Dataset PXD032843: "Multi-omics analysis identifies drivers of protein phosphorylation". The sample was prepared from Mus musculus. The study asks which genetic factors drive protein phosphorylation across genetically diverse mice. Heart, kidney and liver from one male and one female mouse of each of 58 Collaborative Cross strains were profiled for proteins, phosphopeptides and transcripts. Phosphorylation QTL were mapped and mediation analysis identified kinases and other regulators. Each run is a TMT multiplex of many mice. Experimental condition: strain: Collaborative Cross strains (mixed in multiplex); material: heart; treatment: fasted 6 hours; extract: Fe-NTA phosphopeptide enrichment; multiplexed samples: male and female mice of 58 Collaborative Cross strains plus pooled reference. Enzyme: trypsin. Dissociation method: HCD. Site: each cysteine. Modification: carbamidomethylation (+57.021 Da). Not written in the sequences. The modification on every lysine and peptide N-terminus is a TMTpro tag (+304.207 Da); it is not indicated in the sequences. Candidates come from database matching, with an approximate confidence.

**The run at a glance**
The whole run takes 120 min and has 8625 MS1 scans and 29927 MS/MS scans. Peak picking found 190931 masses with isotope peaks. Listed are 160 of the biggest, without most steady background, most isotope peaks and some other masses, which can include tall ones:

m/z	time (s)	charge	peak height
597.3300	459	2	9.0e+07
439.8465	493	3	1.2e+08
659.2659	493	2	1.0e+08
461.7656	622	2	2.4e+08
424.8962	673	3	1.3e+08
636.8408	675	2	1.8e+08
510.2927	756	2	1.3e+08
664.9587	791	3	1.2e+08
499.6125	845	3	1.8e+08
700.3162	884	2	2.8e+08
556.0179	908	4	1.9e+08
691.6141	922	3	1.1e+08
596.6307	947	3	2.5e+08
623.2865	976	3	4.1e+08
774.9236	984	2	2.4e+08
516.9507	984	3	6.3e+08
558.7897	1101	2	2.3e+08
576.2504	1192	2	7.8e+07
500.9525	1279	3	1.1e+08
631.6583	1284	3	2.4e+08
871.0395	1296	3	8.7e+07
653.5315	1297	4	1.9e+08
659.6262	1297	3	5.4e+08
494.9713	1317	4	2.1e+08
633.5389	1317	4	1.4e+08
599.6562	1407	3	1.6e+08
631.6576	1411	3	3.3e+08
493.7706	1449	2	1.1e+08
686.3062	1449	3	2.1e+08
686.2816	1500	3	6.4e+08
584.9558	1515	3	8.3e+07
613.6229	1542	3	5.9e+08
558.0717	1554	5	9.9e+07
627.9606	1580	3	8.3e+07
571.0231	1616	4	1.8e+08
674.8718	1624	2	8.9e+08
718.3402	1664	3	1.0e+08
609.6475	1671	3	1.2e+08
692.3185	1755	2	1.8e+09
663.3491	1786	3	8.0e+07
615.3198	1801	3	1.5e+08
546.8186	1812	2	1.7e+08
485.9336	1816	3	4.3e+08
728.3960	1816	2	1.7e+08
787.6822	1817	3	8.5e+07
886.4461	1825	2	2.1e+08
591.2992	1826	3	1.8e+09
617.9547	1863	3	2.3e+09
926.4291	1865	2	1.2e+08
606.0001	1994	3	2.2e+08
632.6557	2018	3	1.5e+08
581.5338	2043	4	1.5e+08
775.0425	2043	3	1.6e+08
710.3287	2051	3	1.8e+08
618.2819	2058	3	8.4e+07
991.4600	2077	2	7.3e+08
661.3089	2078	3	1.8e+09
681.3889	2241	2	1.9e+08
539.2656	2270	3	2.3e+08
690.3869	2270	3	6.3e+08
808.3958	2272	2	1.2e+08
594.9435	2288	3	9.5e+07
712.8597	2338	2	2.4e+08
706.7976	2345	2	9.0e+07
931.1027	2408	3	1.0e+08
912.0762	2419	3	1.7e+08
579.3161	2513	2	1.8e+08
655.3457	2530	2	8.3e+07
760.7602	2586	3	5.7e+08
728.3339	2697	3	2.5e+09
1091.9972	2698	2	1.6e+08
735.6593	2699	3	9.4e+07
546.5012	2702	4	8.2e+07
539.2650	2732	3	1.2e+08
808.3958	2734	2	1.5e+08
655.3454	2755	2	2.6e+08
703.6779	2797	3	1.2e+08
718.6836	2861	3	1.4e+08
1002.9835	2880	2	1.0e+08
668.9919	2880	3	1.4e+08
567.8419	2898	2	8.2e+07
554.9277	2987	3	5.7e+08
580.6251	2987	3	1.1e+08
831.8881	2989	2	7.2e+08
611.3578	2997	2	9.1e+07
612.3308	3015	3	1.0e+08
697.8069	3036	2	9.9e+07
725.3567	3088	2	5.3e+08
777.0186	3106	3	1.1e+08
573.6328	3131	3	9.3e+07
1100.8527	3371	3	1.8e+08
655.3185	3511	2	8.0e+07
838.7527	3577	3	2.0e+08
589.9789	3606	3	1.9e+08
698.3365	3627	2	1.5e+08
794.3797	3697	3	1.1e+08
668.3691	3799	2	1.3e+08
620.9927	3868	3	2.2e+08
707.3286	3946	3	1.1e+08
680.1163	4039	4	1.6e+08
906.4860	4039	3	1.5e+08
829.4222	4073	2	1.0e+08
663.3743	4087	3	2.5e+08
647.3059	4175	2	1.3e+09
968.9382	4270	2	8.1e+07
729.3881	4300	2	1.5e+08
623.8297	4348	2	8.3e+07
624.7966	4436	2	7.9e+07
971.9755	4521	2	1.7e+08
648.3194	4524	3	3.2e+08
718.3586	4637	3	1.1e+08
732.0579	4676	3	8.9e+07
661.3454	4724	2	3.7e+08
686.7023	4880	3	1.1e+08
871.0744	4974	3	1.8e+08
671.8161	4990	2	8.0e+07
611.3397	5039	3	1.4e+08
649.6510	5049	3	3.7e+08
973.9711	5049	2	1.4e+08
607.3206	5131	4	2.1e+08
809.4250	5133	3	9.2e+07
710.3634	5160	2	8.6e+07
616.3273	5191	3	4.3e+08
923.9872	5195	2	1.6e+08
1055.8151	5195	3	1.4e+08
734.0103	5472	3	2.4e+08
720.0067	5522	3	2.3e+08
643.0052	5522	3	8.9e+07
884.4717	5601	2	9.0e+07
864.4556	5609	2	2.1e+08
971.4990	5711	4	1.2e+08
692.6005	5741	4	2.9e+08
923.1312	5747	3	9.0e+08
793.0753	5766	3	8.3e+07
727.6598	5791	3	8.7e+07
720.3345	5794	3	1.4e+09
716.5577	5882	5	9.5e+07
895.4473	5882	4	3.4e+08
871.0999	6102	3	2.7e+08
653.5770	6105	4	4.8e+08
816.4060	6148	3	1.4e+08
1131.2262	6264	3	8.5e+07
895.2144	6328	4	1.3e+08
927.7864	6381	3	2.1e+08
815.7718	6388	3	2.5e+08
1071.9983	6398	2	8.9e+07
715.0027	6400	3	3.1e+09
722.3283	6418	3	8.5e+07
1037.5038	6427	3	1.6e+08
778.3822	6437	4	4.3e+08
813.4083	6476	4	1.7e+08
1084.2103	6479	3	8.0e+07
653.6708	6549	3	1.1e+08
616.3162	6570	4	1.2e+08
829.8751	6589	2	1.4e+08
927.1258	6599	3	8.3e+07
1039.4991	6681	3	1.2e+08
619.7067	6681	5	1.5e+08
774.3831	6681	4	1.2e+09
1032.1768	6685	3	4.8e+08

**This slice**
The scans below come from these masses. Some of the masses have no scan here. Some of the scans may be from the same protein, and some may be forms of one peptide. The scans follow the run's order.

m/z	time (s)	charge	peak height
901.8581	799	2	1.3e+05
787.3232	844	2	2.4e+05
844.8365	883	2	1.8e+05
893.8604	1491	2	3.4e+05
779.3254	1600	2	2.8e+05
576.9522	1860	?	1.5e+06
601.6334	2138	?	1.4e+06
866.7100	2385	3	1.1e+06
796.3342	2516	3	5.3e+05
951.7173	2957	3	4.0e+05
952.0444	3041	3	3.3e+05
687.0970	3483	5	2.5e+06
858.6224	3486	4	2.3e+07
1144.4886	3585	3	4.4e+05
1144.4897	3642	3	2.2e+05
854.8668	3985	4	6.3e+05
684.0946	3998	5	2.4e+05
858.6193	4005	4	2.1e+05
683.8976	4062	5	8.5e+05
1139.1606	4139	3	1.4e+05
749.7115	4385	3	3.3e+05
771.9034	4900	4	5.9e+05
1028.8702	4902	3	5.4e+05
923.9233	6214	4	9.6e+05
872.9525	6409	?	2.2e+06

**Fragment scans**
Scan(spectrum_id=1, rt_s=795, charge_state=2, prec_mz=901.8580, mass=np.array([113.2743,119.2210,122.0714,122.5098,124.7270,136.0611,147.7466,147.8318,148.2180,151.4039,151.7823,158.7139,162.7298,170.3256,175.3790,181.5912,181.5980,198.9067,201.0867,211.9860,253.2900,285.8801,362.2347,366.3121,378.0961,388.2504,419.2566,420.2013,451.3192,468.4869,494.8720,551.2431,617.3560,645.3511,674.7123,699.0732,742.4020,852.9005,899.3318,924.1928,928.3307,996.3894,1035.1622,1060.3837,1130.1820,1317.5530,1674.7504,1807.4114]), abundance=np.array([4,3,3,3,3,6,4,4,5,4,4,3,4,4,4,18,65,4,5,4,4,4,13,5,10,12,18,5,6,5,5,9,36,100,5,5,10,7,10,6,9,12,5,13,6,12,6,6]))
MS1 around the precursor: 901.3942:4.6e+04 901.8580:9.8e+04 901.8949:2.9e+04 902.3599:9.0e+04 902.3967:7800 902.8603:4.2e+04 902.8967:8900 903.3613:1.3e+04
Interpretation: GGPEPPAS[Phospho]SEM[Oxidation]DDN
Probability: 25%
Could also be: GGPEPPASS[Phospho]EM[Oxidation]DDN (confidence 20%); something else (confidence 55%)
Positional isomers that this scan does not fully resolve.
From: Fibrillin-1 (Fbn1, Q61554), if the peptide is right
Peak identities, assuming the first:
b1 362.2347
b2 419.2566
b4 645.3511
b5 742.4020
y10-H3PO4 1060.3837
a4 617.3560
int M[Oxidation]DD 378.0961

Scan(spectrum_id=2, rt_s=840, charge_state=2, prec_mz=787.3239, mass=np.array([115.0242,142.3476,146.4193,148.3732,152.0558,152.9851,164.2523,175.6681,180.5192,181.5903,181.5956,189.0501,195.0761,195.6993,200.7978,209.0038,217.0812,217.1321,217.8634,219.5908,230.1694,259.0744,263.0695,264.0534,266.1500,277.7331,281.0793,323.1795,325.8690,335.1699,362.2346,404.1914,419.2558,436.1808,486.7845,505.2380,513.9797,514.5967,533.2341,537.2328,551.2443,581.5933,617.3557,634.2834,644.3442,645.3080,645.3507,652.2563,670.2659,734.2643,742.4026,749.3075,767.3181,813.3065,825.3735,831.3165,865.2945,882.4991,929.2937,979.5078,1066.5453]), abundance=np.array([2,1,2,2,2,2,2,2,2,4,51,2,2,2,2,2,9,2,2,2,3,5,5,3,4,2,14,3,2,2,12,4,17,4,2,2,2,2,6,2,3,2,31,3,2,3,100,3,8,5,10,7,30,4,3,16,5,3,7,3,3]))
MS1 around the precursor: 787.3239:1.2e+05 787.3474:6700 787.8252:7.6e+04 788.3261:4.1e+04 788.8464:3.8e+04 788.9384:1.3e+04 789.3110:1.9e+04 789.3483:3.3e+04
Interpretation: GGPEPPAS[Phospho]SEM[Oxidation]D
Probability: 75%
Could also be: GGPEPPASS[Phospho]EM[Oxidation]D (confidence 25%)
Positional isomers that this scan does not fully resolve.
From: Fibrillin-1 (Fbn1, Q61554)
Peak identities, assuming the first:
y2 281.0793
y8 929.2937
b1 362.2346
b2 419.2558
b4 645.3507
b5 742.4026
y2-CH4SO 217.0812
y2-H2O 263.0695
y7-H3PO4 734.2643
y8-H3PO4 831.3165
y8-CH4SO 865.2945
b8-H3PO4 979.5078
b9-H3PO4 1066.5453
a4 617.3557
int PPA 266.1500

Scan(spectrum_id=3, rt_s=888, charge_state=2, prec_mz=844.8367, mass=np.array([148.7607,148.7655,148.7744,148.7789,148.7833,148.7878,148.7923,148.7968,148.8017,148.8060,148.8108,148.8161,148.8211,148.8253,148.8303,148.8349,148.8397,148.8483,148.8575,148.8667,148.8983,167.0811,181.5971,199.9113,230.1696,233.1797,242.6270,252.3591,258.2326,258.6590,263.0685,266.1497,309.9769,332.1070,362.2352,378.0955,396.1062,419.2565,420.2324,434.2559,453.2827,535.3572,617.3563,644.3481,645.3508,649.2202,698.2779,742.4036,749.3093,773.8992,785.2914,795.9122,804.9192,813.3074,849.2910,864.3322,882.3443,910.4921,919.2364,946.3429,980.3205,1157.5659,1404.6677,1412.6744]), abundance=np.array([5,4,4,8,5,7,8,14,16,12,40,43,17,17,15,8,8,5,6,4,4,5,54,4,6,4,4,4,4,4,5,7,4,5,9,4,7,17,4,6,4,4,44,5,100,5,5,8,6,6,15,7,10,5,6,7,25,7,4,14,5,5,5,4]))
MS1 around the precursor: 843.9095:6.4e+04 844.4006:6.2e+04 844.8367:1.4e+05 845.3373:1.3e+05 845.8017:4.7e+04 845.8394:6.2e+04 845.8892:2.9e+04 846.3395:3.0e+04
Interpretation: GGPEPPAS[Phospho]SEM[Oxidation]DD
Probability: 55%
Could also be: GGPEPPASS[Phospho]EM[Oxidation]DD (confidence 40%)
Positional isomers that this scan does not fully resolve.
From: Fibrillin-1 (Fbn1, Q61554)
Peak identities, assuming the first:
y3 396.1062
b1 362.2352
b2 419.2565
b4 645.3508
b5 742.4036
b7 910.4921
y3-CH4SO 332.1070
y3-H2O 378.0955
y8-H3PO4 849.2910
y9-H3PO4 946.3429
y9-CH4SO 980.3205
a4 617.3563
int PPA 266.1497
int PPAS[Phospho]SE 649.2202

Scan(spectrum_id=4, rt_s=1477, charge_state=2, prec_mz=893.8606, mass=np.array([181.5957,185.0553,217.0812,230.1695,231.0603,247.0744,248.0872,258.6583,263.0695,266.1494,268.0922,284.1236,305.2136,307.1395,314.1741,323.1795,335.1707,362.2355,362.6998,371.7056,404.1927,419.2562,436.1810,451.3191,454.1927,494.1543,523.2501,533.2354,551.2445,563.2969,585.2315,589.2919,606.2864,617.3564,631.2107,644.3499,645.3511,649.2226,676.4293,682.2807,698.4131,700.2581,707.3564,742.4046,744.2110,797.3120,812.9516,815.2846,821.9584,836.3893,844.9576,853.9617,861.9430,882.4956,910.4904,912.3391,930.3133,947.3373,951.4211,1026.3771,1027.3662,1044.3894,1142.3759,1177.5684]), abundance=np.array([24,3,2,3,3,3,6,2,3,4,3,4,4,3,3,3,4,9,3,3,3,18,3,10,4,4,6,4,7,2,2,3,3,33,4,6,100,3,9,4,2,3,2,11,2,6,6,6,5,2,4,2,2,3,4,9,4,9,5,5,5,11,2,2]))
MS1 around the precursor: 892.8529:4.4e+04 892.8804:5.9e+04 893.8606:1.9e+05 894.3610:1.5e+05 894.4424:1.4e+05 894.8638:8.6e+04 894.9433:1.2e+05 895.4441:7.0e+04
Interpretation: GGPEPPAS[Phospho]SEMDDN
Probability: 55%
Could also be: GGPEPPASS[Phospho]EMDDN (confidence 40%)
Positional isomers that this scan does not fully resolve.
From: Fibrillin-1 (Fbn1, Q61554)
Peak identities, assuming the first:
y2 248.0872
y4 494.1543
y10 1142.3759
b1 362.2355
b2 419.2562
b4 645.3511
b5 742.4046
b7 910.4904
y2-NH3 231.0603
y9-H3PO4 947.3373
y10-H3PO4 1044.3894
a4 617.3564
a7 882.4956
int SE 217.0812
int MD 247.0744
int PPA 266.1494
int GPE 284.1236
int PPAS[Phospho]SE 649.2226
whole tag 305.2136

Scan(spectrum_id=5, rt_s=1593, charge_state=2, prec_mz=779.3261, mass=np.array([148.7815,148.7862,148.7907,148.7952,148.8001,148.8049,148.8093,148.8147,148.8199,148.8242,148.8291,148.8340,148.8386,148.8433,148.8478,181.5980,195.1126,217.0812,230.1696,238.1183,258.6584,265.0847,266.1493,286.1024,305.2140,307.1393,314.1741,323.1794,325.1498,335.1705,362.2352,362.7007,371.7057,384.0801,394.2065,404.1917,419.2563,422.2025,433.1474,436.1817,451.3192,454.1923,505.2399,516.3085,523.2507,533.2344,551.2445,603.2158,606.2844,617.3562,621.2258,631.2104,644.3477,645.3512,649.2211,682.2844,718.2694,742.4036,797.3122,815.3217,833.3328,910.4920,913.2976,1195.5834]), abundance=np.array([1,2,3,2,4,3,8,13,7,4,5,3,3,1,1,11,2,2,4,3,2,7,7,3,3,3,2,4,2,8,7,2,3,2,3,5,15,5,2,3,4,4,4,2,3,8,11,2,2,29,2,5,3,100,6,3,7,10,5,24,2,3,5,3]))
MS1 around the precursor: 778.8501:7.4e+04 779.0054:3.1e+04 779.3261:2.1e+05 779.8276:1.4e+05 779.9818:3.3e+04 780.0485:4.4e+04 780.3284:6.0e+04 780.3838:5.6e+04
Interpretation: GGPEPPASS[Phospho]EMD
Probability: 50%
Could also be: GGPEPPAS[Phospho]SEMD (confidence 45%)
Positional isomers that this scan does not fully resolve.
From: Fibrillin-1 (Fbn1, Q61554)
Peak identities, assuming the first:
y2 265.0847
y8 913.2976
b1 362.2352
b2 419.2563
b3 516.3085
b4 645.3512
b5 742.4036
b7 910.4920
y7-H3PO4 718.2694
y8-H3PO4 815.3217
b10-H3PO4 1195.5834
a4 617.3562
int PP 195.1126
int PPA 266.1493
int SS[Phospho]E 384.0801
int PPASS[Phospho]E 649.2211
whole tag 305.2140

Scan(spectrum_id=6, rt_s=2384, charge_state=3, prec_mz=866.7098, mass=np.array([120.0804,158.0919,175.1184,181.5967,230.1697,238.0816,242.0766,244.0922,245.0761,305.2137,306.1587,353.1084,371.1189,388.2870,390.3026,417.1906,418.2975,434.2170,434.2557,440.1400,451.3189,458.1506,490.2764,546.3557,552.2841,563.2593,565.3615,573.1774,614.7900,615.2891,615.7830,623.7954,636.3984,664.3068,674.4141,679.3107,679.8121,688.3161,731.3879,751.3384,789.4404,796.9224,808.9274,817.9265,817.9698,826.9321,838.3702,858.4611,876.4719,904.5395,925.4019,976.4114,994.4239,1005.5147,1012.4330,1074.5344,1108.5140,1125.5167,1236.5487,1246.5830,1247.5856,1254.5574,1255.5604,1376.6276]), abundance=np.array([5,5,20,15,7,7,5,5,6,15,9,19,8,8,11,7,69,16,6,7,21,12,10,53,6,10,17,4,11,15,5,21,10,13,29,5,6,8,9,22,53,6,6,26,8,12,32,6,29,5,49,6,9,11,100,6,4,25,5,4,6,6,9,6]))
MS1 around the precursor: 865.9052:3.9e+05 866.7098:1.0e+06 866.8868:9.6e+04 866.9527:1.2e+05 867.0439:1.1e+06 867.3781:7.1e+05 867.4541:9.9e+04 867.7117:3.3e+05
Interpretation: IQQDSES[Phospho]GDELSSSSTEQMR
Probability: 99%
Could also be: none
From: Rho GTPase-activating protein 12 (Arhgap12, Q8C0D4)
Peak identities:
y1 175.1184
y2 306.1587
y3 434.2170
y4 563.2593
y5 664.3068
y6 751.3384
y7 838.3702
y8 925.4019
y9 1012.4330
y10 1125.5167
y11 1254.5574
b1 418.2975
b2 546.3557
b3 674.4141
b4 789.4404
b5 876.4719
b6 1005.5147
y1-NH3 158.0919
y3-NH3 417.1906
y9-H2O 994.4239
y11-H2O 1236.5487
b5-H2O 858.4611
b7-H3PO4 1074.5344
b9-H3PO4 1246.5830
a1 390.3026
int QD 244.0922
int DE 245.0761
whole tag 305.2137
b9-H3PO4 13C 1247.5856

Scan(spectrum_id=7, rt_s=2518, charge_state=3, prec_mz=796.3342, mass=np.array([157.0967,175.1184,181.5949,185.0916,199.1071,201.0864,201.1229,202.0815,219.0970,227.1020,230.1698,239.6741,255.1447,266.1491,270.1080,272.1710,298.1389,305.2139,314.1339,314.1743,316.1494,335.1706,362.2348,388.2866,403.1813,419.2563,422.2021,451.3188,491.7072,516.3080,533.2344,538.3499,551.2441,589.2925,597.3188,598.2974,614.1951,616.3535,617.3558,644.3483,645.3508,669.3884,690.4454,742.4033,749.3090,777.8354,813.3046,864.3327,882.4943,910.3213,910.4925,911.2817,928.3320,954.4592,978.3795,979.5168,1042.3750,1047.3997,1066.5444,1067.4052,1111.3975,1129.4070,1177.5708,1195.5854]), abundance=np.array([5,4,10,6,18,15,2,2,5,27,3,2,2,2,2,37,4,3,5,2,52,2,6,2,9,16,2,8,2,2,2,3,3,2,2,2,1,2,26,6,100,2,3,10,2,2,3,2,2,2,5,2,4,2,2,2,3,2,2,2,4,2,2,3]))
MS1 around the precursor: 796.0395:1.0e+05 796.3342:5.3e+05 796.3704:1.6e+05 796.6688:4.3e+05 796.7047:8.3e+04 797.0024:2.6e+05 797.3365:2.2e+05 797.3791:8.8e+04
Interpretation: GGPEPPAS[Phospho]SEM[Oxidation]DDNSLSPEA
Probability: 50%
Could also be: GGPEPPASS[Phospho]EM[Oxidation]DDNSLSPEA (confidence 45%); GGPEPPASSEM[Oxidation]DDNS[Phospho]LSPEA (confidence 5%)
Positional isomers that this scan does not fully resolve.
From: Fibrillin-1 (Fbn1, Q61554)
Peak identities, assuming the first:
y2 219.0970
y3 316.1494
y4 403.1813
b1 362.2348
b2 419.2563
b3 516.3080
b4 645.3508
b5 742.4033
b7 910.4925
y2-H2O 201.0864
y3-H2O 298.1389
b8-H3PO4 979.5168
b9-H3PO4 1066.5444
b10-H3PO4 1195.5854
a4 617.3558
a7 882.4943
int SP-CO 157.0967
int SP 185.0916
int PE-CO 199.1071
int SL 201.1229
int NS 202.0815
int PE 227.1020
int PPA 266.1491
int SPE 314.1339
whole tag 305.2139

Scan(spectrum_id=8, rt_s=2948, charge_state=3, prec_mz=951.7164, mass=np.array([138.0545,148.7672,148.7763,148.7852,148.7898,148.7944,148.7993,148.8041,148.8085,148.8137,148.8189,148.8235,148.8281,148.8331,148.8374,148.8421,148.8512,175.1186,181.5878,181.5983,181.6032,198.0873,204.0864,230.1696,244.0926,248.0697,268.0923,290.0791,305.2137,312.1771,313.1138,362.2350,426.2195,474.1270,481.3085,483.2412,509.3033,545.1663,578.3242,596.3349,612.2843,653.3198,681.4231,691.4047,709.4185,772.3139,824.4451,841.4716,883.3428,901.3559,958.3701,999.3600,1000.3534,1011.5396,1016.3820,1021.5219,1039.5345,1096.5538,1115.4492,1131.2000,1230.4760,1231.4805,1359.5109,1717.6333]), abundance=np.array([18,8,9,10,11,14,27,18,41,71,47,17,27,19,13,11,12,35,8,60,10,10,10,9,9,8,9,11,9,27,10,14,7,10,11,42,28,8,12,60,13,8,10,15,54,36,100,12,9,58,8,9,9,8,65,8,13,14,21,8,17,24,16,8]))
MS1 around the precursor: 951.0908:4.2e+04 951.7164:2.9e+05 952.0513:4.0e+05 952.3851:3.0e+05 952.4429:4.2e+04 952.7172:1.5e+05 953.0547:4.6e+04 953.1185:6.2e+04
Interpretation: GFSLDQSGAS[Phospho]CEDVDECEGNHR
Probability: 98%
Could also be: none
From: Fibrillin-1 (Fbn1, Q61554)
Peak identities:
y1 175.1186
y2 312.1771
y3 426.2195
y4 483.2412
y5 612.2843
y6 772.3139
y7 901.3559
y8 1016.3820
y9 1115.4492
y10 1230.4760
y11 1359.5109
b1 362.2350
b2 509.3033
b3 596.3349
b4 709.4185
b5 824.4451
b7 1039.5345
b8 1096.5538
y7-H2O 883.3428
y8-NH3 999.3600
b3-H2O 578.3242
b4-H2O 691.4047
b7-H2O 1021.5219
a2 481.3085
a4 681.4231
a7 1011.5396
int DQ 244.0926
int CE 290.0791
whole tag 305.2137
y10 13C 1231.4805

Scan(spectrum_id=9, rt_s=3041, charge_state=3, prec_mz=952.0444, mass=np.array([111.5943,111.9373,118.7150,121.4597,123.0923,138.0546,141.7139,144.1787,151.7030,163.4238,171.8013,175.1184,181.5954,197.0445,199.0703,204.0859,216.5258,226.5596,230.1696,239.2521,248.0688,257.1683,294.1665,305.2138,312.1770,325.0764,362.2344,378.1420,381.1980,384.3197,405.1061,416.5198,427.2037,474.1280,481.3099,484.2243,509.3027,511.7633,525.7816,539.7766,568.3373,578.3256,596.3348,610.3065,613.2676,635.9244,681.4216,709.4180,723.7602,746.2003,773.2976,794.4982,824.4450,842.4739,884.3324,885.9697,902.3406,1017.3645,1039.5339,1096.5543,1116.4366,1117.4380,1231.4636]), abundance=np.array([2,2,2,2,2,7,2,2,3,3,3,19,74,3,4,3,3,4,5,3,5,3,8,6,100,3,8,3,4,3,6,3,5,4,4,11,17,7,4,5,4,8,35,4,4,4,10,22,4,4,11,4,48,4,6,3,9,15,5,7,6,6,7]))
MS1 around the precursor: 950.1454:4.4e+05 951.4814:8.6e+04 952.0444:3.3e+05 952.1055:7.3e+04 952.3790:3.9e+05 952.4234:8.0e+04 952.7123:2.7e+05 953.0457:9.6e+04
Relative to scan 8, this peptide measures about 0.98 Da heavier. The peaks in common include that scan's b2, b3, b4, b5, b7, b8, y1 and y2. Moved by the same mass: that scan's y3 to 427.2037, y4 to 484.2243, y5 to 613.2676, y6 to 773.2976, y7 to 902.3406.
Interpretation: GFSLDQSGAS[Phospho]CEDVDECEGN[Deamidated]HR
Probability: 85%
Could also be: something else (confidence 15%)
From: Fibrillin-1 (Fbn1, Q61554)
Peak identities:
y1 175.1184
y2 312.1770
y3 427.2037
y4 484.2243
y5 613.2676
y6 773.2976
y7 902.3406
y8 1017.3645
y9 1116.4366
y10 1231.4636
b1 362.2344
b2 509.3027
b3 596.3348
b4 709.4180
b5 824.4450
b7 1039.5339
b8 1096.5543
y2-H2O 294.1665
y7-H2O 884.3324
b3-H2O 578.3256
a2 481.3099
a3 568.3373
a4 681.4216
int CED 405.1061
whole tag 305.2138
y9 13C 1117.4380

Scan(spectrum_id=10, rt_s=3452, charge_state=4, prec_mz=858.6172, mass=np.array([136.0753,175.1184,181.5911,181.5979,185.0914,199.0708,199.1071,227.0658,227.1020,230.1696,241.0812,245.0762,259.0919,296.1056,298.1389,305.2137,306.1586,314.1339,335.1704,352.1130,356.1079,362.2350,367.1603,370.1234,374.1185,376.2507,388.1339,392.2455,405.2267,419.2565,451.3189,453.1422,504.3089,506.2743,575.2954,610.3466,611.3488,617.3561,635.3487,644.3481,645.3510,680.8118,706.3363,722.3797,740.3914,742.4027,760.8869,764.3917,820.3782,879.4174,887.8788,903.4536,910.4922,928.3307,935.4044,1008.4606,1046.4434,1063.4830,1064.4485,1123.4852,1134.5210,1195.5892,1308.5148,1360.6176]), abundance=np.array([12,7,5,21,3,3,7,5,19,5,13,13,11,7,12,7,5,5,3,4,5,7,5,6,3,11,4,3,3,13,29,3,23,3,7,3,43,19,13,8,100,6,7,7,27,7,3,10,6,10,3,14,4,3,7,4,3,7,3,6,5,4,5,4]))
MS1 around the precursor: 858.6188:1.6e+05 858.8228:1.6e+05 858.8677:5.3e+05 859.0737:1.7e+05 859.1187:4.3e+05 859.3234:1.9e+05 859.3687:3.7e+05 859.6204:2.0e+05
Interpretation: GGPEPPASSEM[Oxidation]DDNSLS[Phospho]PEACYECK
Probability: 45%
Could also be: GGPEPPAS[Phospho]SEM[Oxidation]DDNSLSPEACYECK (confidence 20%); GGPEPPASS[Phospho]EM[Oxidation]DDNSLSPEACYECK (confidence 20%); GGPEPPASSEM[Oxidation]DDNS[Phospho]LSPEACYECK (confidence 15%)
Positional isomers that this scan does not fully resolve.
From: Fibrillin-1 (Fbn1, Q61554)
Peak identities, assuming the first:
y1 451.3189
y2 611.3488
y3 740.3914
y4 903.4536
y5 1063.4830
y6 1134.5210
y8(2+) 680.8118
b1 362.2350
b2 419.2565
b4 645.3510
b5 742.4027
b7 910.4922
y3-H2O 722.3797
b10-H2O 1195.5892
a4 617.3561
int PE-CO 199.1071
int PE 227.1020
int PEA 298.1389
int CYE 453.1422
immonium Y 136.0753
whole tag 305.2137

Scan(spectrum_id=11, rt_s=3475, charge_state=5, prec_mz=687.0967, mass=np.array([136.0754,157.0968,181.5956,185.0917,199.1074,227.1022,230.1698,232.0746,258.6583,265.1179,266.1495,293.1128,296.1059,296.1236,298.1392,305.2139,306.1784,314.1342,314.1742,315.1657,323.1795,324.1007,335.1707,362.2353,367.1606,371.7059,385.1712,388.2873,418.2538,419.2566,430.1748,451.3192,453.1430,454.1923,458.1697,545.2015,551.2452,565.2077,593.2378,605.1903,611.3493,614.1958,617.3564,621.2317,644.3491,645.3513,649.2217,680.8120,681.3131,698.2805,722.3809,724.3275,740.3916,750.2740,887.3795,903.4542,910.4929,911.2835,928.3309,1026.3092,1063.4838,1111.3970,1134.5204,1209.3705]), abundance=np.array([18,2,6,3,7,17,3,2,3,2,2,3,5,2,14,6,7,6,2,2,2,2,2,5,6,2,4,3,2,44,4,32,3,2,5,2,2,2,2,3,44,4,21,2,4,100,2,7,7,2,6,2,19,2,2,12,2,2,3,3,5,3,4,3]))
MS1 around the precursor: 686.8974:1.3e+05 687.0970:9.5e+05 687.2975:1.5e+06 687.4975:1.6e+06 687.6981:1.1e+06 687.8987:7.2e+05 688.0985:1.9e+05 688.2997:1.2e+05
Interpretation: GGPEPPAS[Phospho]SEM[Oxidation]DDNSLSPEACYECK
Probability: 40%
Could also be: GGPEPPASS[Phospho]EM[Oxidation]DDNSLSPEACYECK (confidence 30%); GGPEPPASSEM[Oxidation]DDNS[Phospho]LSPEACYECK (confidence 20%); GGPEPPASSEM[Oxidation]DDNSLS[Phospho]PEACYECK (confidence 5%)
Positional isomers that this scan does not fully resolve.
From: Fibrillin-1 (Fbn1, Q61554)
Peak identities, assuming the first:
y1 451.3192
y2 611.3493
y2(2+) 306.1784
y3 740.3916
y4 903.4542
y5 1063.4838
y6 1134.5204
y8(2+) 680.8120
y9(2+) 724.3275
b1 362.2353
b2 419.2566
b4 645.3513
b7 910.4929
y3-H2O 722.3809
a4 617.3564
int SP-CO 157.0968
int SP 185.0917
int PE-CO 199.1074
int PE 227.1022
int AC 232.0746
int YE-CO 265.1179
int PPA 266.1495
int YE 293.1128
int CY-CO 296.1059
int SPE-H2O 296.1236
int PEA 298.1392
int SPE 314.1342
int NSL 315.1657
int CY 324.1007
int SPEA 385.1712
int CYE 453.1430
int PEAC 458.1697
int PEACY 621.2317
int PPAS[Phospho]SE 649.2217
int PEACYE 750.2740
immonium Y 136.0754
whole tag 305.2139
y8(2+) 13C 681.3131

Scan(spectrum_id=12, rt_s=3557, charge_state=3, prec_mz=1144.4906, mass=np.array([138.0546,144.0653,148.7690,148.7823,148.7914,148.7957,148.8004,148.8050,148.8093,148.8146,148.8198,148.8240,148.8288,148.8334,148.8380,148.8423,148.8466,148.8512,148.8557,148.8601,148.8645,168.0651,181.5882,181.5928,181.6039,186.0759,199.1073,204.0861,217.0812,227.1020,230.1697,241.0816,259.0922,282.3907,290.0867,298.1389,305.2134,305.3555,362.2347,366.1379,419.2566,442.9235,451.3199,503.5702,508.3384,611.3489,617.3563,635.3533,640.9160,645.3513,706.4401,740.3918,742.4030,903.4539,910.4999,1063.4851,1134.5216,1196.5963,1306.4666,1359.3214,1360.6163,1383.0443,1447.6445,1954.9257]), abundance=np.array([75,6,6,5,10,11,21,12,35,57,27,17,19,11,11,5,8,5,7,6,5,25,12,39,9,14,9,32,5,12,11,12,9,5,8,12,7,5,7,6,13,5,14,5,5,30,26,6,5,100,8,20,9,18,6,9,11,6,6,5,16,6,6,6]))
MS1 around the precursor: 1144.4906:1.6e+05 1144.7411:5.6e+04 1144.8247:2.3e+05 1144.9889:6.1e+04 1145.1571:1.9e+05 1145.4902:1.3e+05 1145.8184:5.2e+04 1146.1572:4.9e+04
Interpretation: GGPEPPAS[Phospho]SEM[Oxidation]DDNSLSPEACYECK
Probability: 50%
Could also be: GGPEPPASS[Phospho]EM[Oxidation]DDNSLSPEACYECK (confidence 30%); GGPEPPASSEM[Oxidation]DDNS[Phospho]LSPEACYECK (confidence 10%); GGPEPPASSEM[Oxidation]DDNSLS[Phospho]PEACYECK (confidence 5%)
Positional isomers that this scan does not fully resolve.
From: Fibrillin-1 (Fbn1, Q61554)
Peak identities, assuming the first:
y1 451.3199
y2 611.3489
y3 740.3918
y4 903.4539
y5 1063.4851
y6 1134.5216
y8 1360.6163
y9 1447.6445
b1 362.2347
b2 419.2566
b4 645.3513
b5 742.4030
b7 910.4999
a4 617.3563
int PEA 298.1389
whole tag 305.2134

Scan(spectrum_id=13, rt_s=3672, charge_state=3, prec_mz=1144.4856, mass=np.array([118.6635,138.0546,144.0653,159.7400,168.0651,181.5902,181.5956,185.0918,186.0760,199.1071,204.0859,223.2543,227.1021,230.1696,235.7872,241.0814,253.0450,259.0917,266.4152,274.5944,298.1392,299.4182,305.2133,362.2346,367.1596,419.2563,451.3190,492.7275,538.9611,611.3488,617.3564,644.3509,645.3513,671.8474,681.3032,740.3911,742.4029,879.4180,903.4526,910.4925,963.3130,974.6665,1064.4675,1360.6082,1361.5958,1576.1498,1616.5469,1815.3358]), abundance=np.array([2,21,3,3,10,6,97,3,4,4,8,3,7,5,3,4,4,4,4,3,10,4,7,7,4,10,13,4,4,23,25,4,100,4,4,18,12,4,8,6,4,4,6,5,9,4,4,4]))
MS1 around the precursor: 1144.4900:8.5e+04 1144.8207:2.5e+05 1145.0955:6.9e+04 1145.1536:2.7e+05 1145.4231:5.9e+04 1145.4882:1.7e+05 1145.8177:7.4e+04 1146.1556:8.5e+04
Interpretation: GGPEPPASSEM[Oxidation]DDNSLS[Phospho]PEACYECK
Probability: 55%
Could also be: GGPEPPASS[Phospho]EM[Oxidation]DDNSLSPEACYECK (confidence 10%); GGPEPPASSEM[Oxidation]DDNS[Phospho]LSPEACYECK (confidence 10%); GGPEPPAS[Phospho]SEM[Oxidation]DDNSLSPEACYECK (confidence 10%)
Positional isomers that this scan does not fully resolve.
From: Fibrillin-1 (Fbn1, Q61554)
Peak identities, assuming the first:
y1 451.3190
y2 611.3488
y3 740.3911
y4 903.4526
y8 1360.6082
b1 362.2346
b2 419.2563
b4 645.3513
b5 742.4029
b7 910.4925
a4 617.3564
int PEA 298.1392
whole tag 305.2133

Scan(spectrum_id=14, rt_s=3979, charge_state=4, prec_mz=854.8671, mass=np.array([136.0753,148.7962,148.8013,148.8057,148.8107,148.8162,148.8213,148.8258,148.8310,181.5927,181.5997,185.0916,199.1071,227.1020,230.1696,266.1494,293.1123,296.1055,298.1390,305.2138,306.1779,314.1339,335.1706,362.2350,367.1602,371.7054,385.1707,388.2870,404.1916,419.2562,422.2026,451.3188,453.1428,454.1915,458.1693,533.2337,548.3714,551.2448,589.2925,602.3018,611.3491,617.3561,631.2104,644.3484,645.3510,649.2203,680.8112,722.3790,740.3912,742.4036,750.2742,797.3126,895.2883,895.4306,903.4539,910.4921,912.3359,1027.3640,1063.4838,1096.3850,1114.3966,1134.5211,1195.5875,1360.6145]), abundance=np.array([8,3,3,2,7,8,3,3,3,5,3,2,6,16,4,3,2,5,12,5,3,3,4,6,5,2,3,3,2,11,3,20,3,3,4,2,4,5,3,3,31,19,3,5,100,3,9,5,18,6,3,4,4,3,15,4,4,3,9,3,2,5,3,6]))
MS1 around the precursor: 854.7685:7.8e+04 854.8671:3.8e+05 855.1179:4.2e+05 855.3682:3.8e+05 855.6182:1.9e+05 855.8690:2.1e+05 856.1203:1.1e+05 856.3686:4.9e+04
Interpretation: GGPEPPAS[Phospho]SEMDDN[Deamidated]SLSPEACYECK
Probability: 60%
Could also be: GGPEPPASSEMDDNSLS[Phospho]PEACYECK with an M+1 precursor (confidence 15%); GGPEPPAS[Phospho]SEMDDNSLSPEACYECK with an M+1 precursor (confidence 5%); GGPEPPASS[Phospho]EMDDNSLSPEACYECK with an M+1 precursor (confidence 5%); something else (confidence 15%)
From: Fibrillin-1 (Fbn1, Q61554)
Peak identities, assuming the first:
y1 451.3188
y2 611.3491
y2(2+) 306.1779
y3 740.3912
y4 903.4539
y5 1063.4838
y6 1134.5211
y8 1360.6145
y8(2+) 680.8112
b1 362.2350
b2 419.2562
b4 645.3510
b5 742.4036
b7 910.4921
y3-H2O 722.3790
b10-H3PO4 1195.5875
a4 617.3561
int SP 185.0916
int PE-CO 199.1071
int PE 227.1020
int PPA 266.1494
int YE 293.1123
int PEA 298.1390
int SPE 314.1339
int SPEA 385.1707
int CYE 453.1428
int PEAC 458.1693
int PPAS[Phospho]SE 649.2203
int PEACYE 750.2742
immonium Y 136.0753
whole tag 305.2138

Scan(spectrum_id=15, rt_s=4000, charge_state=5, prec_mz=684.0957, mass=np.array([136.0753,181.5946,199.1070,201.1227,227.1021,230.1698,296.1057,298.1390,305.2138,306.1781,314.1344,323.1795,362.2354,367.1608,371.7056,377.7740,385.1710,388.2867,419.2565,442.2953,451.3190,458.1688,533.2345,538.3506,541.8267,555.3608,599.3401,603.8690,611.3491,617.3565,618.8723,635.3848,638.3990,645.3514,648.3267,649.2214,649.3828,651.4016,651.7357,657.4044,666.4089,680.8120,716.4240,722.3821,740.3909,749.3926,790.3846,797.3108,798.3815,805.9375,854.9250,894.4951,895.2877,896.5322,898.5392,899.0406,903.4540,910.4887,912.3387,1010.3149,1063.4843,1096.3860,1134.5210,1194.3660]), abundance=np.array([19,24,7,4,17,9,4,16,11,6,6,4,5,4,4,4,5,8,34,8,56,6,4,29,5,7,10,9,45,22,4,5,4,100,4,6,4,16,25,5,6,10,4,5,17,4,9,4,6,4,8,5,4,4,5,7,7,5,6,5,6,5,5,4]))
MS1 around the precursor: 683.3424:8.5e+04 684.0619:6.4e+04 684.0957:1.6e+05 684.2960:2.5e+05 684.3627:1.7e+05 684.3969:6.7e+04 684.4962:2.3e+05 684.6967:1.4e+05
Interpretation: GGPEPPASSEMDDNSLS[Phospho]PEACYECK with an M+1 precursor
Probability: 35%
Could also be: GGPEPPAS[Phospho]SEMDDN[Deamidated]SLSPEACYECK (confidence 25%); GGPEPPAS[Phospho]SEMDDNSLSPEACYECK with an M+1 precursor (confidence 10%); GGPEPPASS[Phospho]EMDDNSLSPEACYECK with an M+1 precursor (confidence 10%); something else (confidence 20%)
From: Fibrillin-1 (Fbn1, Q61554), if the peptide is right
Peak identities, assuming the first:
y1 451.3190
y2 611.3491
y2(2+) 306.1781
y3 740.3909
y4 903.4540
y5 1063.4843
y6 1134.5210
y8(2+) 680.8120
b1 362.2354
b2 419.2565
b4 645.3514
b7 910.4887
y3-H2O 722.3821
a4 617.3565
int PE-CO 199.1070
int SL 201.1227
int PE 227.1021
int PEA 298.1390
int PEAC 458.1688
immonium Y 136.0753
whole tag 305.2138

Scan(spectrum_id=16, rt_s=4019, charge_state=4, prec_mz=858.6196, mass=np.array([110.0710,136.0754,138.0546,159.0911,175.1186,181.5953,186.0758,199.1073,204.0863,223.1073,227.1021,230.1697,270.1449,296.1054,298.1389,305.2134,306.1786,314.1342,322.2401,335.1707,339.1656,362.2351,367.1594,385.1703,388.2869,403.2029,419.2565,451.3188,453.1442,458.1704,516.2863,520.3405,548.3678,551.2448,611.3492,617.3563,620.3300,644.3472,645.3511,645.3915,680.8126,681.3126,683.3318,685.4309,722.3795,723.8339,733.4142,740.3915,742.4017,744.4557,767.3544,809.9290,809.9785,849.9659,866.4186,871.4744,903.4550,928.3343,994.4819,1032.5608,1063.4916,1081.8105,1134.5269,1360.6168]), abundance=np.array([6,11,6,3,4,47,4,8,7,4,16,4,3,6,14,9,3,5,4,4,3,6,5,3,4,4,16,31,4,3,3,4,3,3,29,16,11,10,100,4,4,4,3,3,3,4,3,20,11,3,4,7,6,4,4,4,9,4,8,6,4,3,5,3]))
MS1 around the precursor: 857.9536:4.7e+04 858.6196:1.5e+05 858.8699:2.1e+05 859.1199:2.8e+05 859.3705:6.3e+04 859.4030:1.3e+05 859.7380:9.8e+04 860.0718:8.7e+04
Interpretation: GGPEPPASSEM[Oxidation]DDNSLS[Phospho]PEACYECK
Probability: 55%
Could also be: GGPEPPAS[Phospho]SEM[Oxidation]DDNSLSPEACYECK (confidence 15%); GGPEPPASSEM[Oxidation]DDNS[Phospho]LSPEACYECK (confidence 15%); GGPEPPASS[Phospho]EM[Oxidation]DDNSLSPEACYECK (confidence 10%)
Positional isomers that this scan does not fully resolve.
From: Fibrillin-1 (Fbn1, Q61554)
Peak identities, assuming the first:
y1 451.3188
y2 611.3492
y2(2+) 306.1786
y3 740.3915
y4 903.4550
y5 1063.4916
y6 1134.5269
y8(2+) 680.8126
b1 362.2351
b2 419.2565
b4 645.3511
b5 742.4017
y3-H2O 722.3795
a4 617.3563
int PE-CO 199.1073
int PE 227.1021
int PEA 298.1389
int CYE 453.1442
int PEAC 458.1704
immonium Y 136.0754
whole tag 305.2134
y8(2+) 13C 681.3126

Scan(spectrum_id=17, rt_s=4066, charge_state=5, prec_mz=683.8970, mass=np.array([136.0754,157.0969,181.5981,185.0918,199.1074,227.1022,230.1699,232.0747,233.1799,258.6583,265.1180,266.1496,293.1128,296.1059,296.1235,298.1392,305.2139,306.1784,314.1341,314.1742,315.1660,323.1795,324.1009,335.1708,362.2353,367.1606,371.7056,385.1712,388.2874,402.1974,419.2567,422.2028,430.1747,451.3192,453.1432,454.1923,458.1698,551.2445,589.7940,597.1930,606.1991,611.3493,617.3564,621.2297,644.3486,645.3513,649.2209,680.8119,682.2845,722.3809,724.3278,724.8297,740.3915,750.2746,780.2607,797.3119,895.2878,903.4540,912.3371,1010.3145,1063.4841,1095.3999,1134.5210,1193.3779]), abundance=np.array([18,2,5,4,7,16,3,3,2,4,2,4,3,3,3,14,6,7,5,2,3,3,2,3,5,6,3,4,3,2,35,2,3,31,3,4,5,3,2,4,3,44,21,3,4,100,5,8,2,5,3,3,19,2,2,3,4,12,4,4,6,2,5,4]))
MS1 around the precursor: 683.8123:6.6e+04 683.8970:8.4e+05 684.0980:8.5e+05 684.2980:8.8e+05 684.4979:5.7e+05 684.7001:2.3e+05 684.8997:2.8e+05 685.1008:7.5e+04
Interpretation: GGPEPPASSEMDDNSLS[Phospho]PEACYECK
Probability: 25%
Could also be: GGPEPPAS[Phospho]SEMDDNSLSPEACYECK (confidence 25%); GGPEPPASSEMDDNS[Phospho]LSPEACYECK (confidence 20%); GGPEPPASS[Phospho]EMDDNSLSPEACYECK (confidence 20%)
Positional isomers that this scan does not fully resolve.
From: Fibrillin-1 (Fbn1, Q61554)
Peak identities, assuming the first:
y1 451.3192
y2 611.3493
y2(2+) 306.1784
y3 740.3915
y4 903.4540
y5 1063.4841
y6 1134.5210
y8(2+) 680.8119
b1 362.2353
b2 419.2567
b4 645.3513
y3-H2O 722.3809
a4 617.3564
int PE-CO 199.1074
int PE 227.1022
int AC 232.0747
int YE-CO 265.1180
int PPA 266.1496
int YE 293.1128
int CY-CO 296.1059
int PEA 298.1392
int NSL 315.1660
int CY 324.1009
int CYE 453.1432
int PEAC 458.1698
int PEACY 621.2297
int PEACYE 750.2746
immonium Y 136.0754
whole tag 305.2139

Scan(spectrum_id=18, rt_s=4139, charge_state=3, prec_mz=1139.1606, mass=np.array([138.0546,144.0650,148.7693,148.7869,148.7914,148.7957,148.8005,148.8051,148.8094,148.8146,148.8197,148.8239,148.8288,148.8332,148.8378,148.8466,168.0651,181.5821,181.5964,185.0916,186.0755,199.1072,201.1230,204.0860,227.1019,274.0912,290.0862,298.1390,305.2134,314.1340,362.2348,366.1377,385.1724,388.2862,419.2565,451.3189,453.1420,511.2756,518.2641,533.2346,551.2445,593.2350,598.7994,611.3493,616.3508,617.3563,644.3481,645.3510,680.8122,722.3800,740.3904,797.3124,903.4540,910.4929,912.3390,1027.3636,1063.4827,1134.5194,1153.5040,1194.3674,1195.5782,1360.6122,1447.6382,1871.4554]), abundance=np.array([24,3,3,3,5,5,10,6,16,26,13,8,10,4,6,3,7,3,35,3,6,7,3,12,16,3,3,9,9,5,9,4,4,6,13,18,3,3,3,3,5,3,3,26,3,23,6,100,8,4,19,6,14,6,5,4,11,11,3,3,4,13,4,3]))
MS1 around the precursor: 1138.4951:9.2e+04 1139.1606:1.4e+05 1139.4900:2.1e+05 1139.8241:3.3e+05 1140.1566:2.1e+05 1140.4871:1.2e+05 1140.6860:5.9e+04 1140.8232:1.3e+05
Interpretation: GGPEPPASS[Phospho]EMDDNSLSPEACYECK
Probability: 40%
Could also be: GGPEPPAS[Phospho]SEMDDNSLSPEACYECK (confidence 35%); GGPEPPASSEMDDNS[Phospho]LSPEACYECK (confidence 20%); GGPEPPASSEMDDNSLS[Phospho]PEACYECK (confidence 5%)
Positional isomers that this scan does not fully resolve.
From: Fibrillin-1 (Fbn1, Q61554)
Peak identities, assuming the first:
y1 451.3189
y2 611.3493
y3 740.3904
y4 903.4540
y5 1063.4827
y6 1134.5194
y8 1360.6122
y8(2+) 680.8122
y9 1447.6382
b1 362.2348
b2 419.2565
b4 645.3510
b7 910.4929
y3-H2O 722.3800
b10-H3PO4 1195.5782
a4 617.3563
int SP 185.0916
int PE-CO 199.1072
int SL 201.1230
int PE 227.1019
int PEA 298.1390
int SPE 314.1340
int SPEA 385.1724
int CYE 453.1420
whole tag 305.2134

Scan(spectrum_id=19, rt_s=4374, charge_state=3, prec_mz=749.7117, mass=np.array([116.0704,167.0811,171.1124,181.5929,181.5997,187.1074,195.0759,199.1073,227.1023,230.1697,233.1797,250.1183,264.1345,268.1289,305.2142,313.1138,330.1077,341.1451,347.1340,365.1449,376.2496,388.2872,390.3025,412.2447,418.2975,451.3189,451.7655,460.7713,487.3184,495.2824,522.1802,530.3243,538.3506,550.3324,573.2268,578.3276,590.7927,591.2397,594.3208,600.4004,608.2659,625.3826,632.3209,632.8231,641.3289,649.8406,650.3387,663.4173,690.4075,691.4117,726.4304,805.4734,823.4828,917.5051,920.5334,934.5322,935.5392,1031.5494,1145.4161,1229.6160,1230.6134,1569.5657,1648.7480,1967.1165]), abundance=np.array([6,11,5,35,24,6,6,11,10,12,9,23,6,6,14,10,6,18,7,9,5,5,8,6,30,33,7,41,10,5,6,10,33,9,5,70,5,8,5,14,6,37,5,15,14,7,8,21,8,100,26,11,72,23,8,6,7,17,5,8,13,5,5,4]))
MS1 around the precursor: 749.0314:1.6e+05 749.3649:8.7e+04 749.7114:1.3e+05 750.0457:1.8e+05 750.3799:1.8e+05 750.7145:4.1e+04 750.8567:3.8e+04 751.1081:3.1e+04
Interpretation: LCLPENES[Phospho]PPTSSK
Probability: 99%
Could also be: none
From: Rho GTPase-activating protein 12 (Arhgap12, Q8C0D4)
Peak identities:
y1 451.3189
y2 538.3506
y3 625.3826
y4 726.4304
y5 823.4828
y5(2+) 412.2447
y6 920.5334
y6(2+) 460.7713
b1 418.2975
b2 578.3276
b3 691.4117
b5 917.5051
b6 1031.5494
y5-H2O 805.4734
y6-H2O(2+) 451.7655
y7-H3PO4(2+) 495.2824
b8-H3PO4 1229.6160
a1 390.3025
a2 550.3324
a3 663.4173
int PT-CO 171.1124
int PT 199.1073
int PE 227.1023
int PEN 341.1451
whole tag 305.2142

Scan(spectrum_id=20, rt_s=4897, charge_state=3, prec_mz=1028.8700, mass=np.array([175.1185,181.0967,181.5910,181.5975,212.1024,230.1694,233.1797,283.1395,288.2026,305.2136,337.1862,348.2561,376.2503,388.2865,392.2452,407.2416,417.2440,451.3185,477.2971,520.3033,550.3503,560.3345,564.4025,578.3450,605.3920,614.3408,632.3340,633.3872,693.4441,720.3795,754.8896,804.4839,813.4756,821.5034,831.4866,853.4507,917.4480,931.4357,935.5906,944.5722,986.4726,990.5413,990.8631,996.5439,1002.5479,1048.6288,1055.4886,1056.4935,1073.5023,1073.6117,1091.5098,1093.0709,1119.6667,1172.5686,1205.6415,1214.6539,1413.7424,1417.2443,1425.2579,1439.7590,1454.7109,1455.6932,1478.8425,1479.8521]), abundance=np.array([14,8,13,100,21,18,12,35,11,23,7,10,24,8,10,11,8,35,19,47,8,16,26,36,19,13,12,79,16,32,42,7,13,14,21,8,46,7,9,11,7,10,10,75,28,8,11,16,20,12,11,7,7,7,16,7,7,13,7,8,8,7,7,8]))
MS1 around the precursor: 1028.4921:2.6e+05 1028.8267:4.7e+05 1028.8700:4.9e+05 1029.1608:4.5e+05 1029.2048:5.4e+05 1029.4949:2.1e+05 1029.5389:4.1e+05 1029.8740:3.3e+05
Interpretation: ATTPPNQGRPDS[Phospho]PVYANLQELK
Probability: 98%
Could also be: none
From: Rho GTPase-activating protein 12 (Arhgap12, Q8C0D4)
Peak identities:
y1 451.3185
y2 564.4025
y3 693.4441
y4 821.5034
y6 1048.6288
y7 1119.6667
y7(2+) 560.3345
y10 1478.8425
b1 376.2503
b2 477.2971
b3 578.3450
b9(2+) 614.3408
b11 1439.7590
b11(2+) 720.3795
y4-NH3 804.4839
b7-H2O 996.5439
b12-H3PO4(2+) 754.8896
a1 348.2561
a3 550.3503
whole tag 305.2136
y10 13C 1479.8521

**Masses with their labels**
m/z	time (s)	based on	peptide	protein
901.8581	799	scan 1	GGPEPPAS[Phospho]SEM[Oxidation]DDN (only a guess)	Fbn1, if the peptide is right
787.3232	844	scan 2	GGPEPPAS[Phospho]SEM[Oxidation]D (site uncertain)	Fbn1
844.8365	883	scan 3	GGPEPPAS[Phospho]SEM[Oxidation]DD (site uncertain)	Fbn1
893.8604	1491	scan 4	GGPEPPAS[Phospho]SEMDDN (site uncertain)	Fbn1
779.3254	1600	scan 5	GGPEPPASS[Phospho]EMD (site uncertain)	Fbn1
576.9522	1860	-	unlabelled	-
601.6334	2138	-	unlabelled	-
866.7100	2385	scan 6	IQQDSES[Phospho]GDELSSSSTEQMR	Arhgap12
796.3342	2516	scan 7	GGPEPPAS[Phospho]SEM[Oxidation]DDNSLSPEA (site uncertain)	Fbn1
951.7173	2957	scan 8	GFSLDQSGAS[Phospho]CEDVDECEGNHR	Fbn1
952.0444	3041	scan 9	GFSLDQSGAS[Phospho]CEDVDECEGN[Deamidated]HR	Fbn1
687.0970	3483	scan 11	GGPEPPAS[Phospho]SEM[Oxidation]DDNSLSPEACYECK (site uncertain)	Fbn1
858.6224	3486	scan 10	GGPEPPASSEM[Oxidation]DDNSLS[Phospho]PEACYECK (site uncertain)	Fbn1
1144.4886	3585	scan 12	GGPEPPAS[Phospho]SEM[Oxidation]DDNSLSPEACYECK (site uncertain)	Fbn1
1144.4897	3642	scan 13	GGPEPPASSEM[Oxidation]DDNSLS[Phospho]PEACYECK (site uncertain)	Fbn1
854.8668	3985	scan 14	GGPEPPAS[Phospho]SEMDDN[Deamidated]SLSPEACYECK (modification uncertain)	Fbn1
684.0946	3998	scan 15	GGPEPPASSEMDDNSLS[Phospho]PEACYECK with an M+1 precursor (only a guess)	Fbn1, if the peptide is right
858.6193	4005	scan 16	GGPEPPASSEM[Oxidation]DDNSLS[Phospho]PEACYECK (site uncertain)	Fbn1
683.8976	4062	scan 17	GGPEPPASSEMDDNSLS[Phospho]PEACYECK (site uncertain)	Fbn1
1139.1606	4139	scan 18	GGPEPPASS[Phospho]EMDDNSLSPEACYECK (site uncertain)	Fbn1
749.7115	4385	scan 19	LCLPENES[Phospho]PPTSSK	Arhgap12
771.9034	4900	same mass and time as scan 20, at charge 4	ATTPPNQGRPDS[Phospho]PVYANLQELK	Arhgap12
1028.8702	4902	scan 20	ATTPPNQGRPDS[Phospho]PVYANLQELK	Arhgap12
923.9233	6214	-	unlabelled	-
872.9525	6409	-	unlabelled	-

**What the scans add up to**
- Scans 2, 3, 4, 5, 7, 8, 9, 10, 11, 12, 13, 14, 16, 17 and 18: 6 peptides of Fibrillin-1 (Fbn1, Q61554). These scans cover residues 2557-2578 and 2697-2721 of its 2873 residues. Scans 1 and 15 may belong here too.
- Scans 6, 19 and 20: 3 peptides of Rho GTPase-activating protein 12 (Arhgap12, Q8C0D4). These scans cover residues 207-248 and 437-450 of its 838 residues.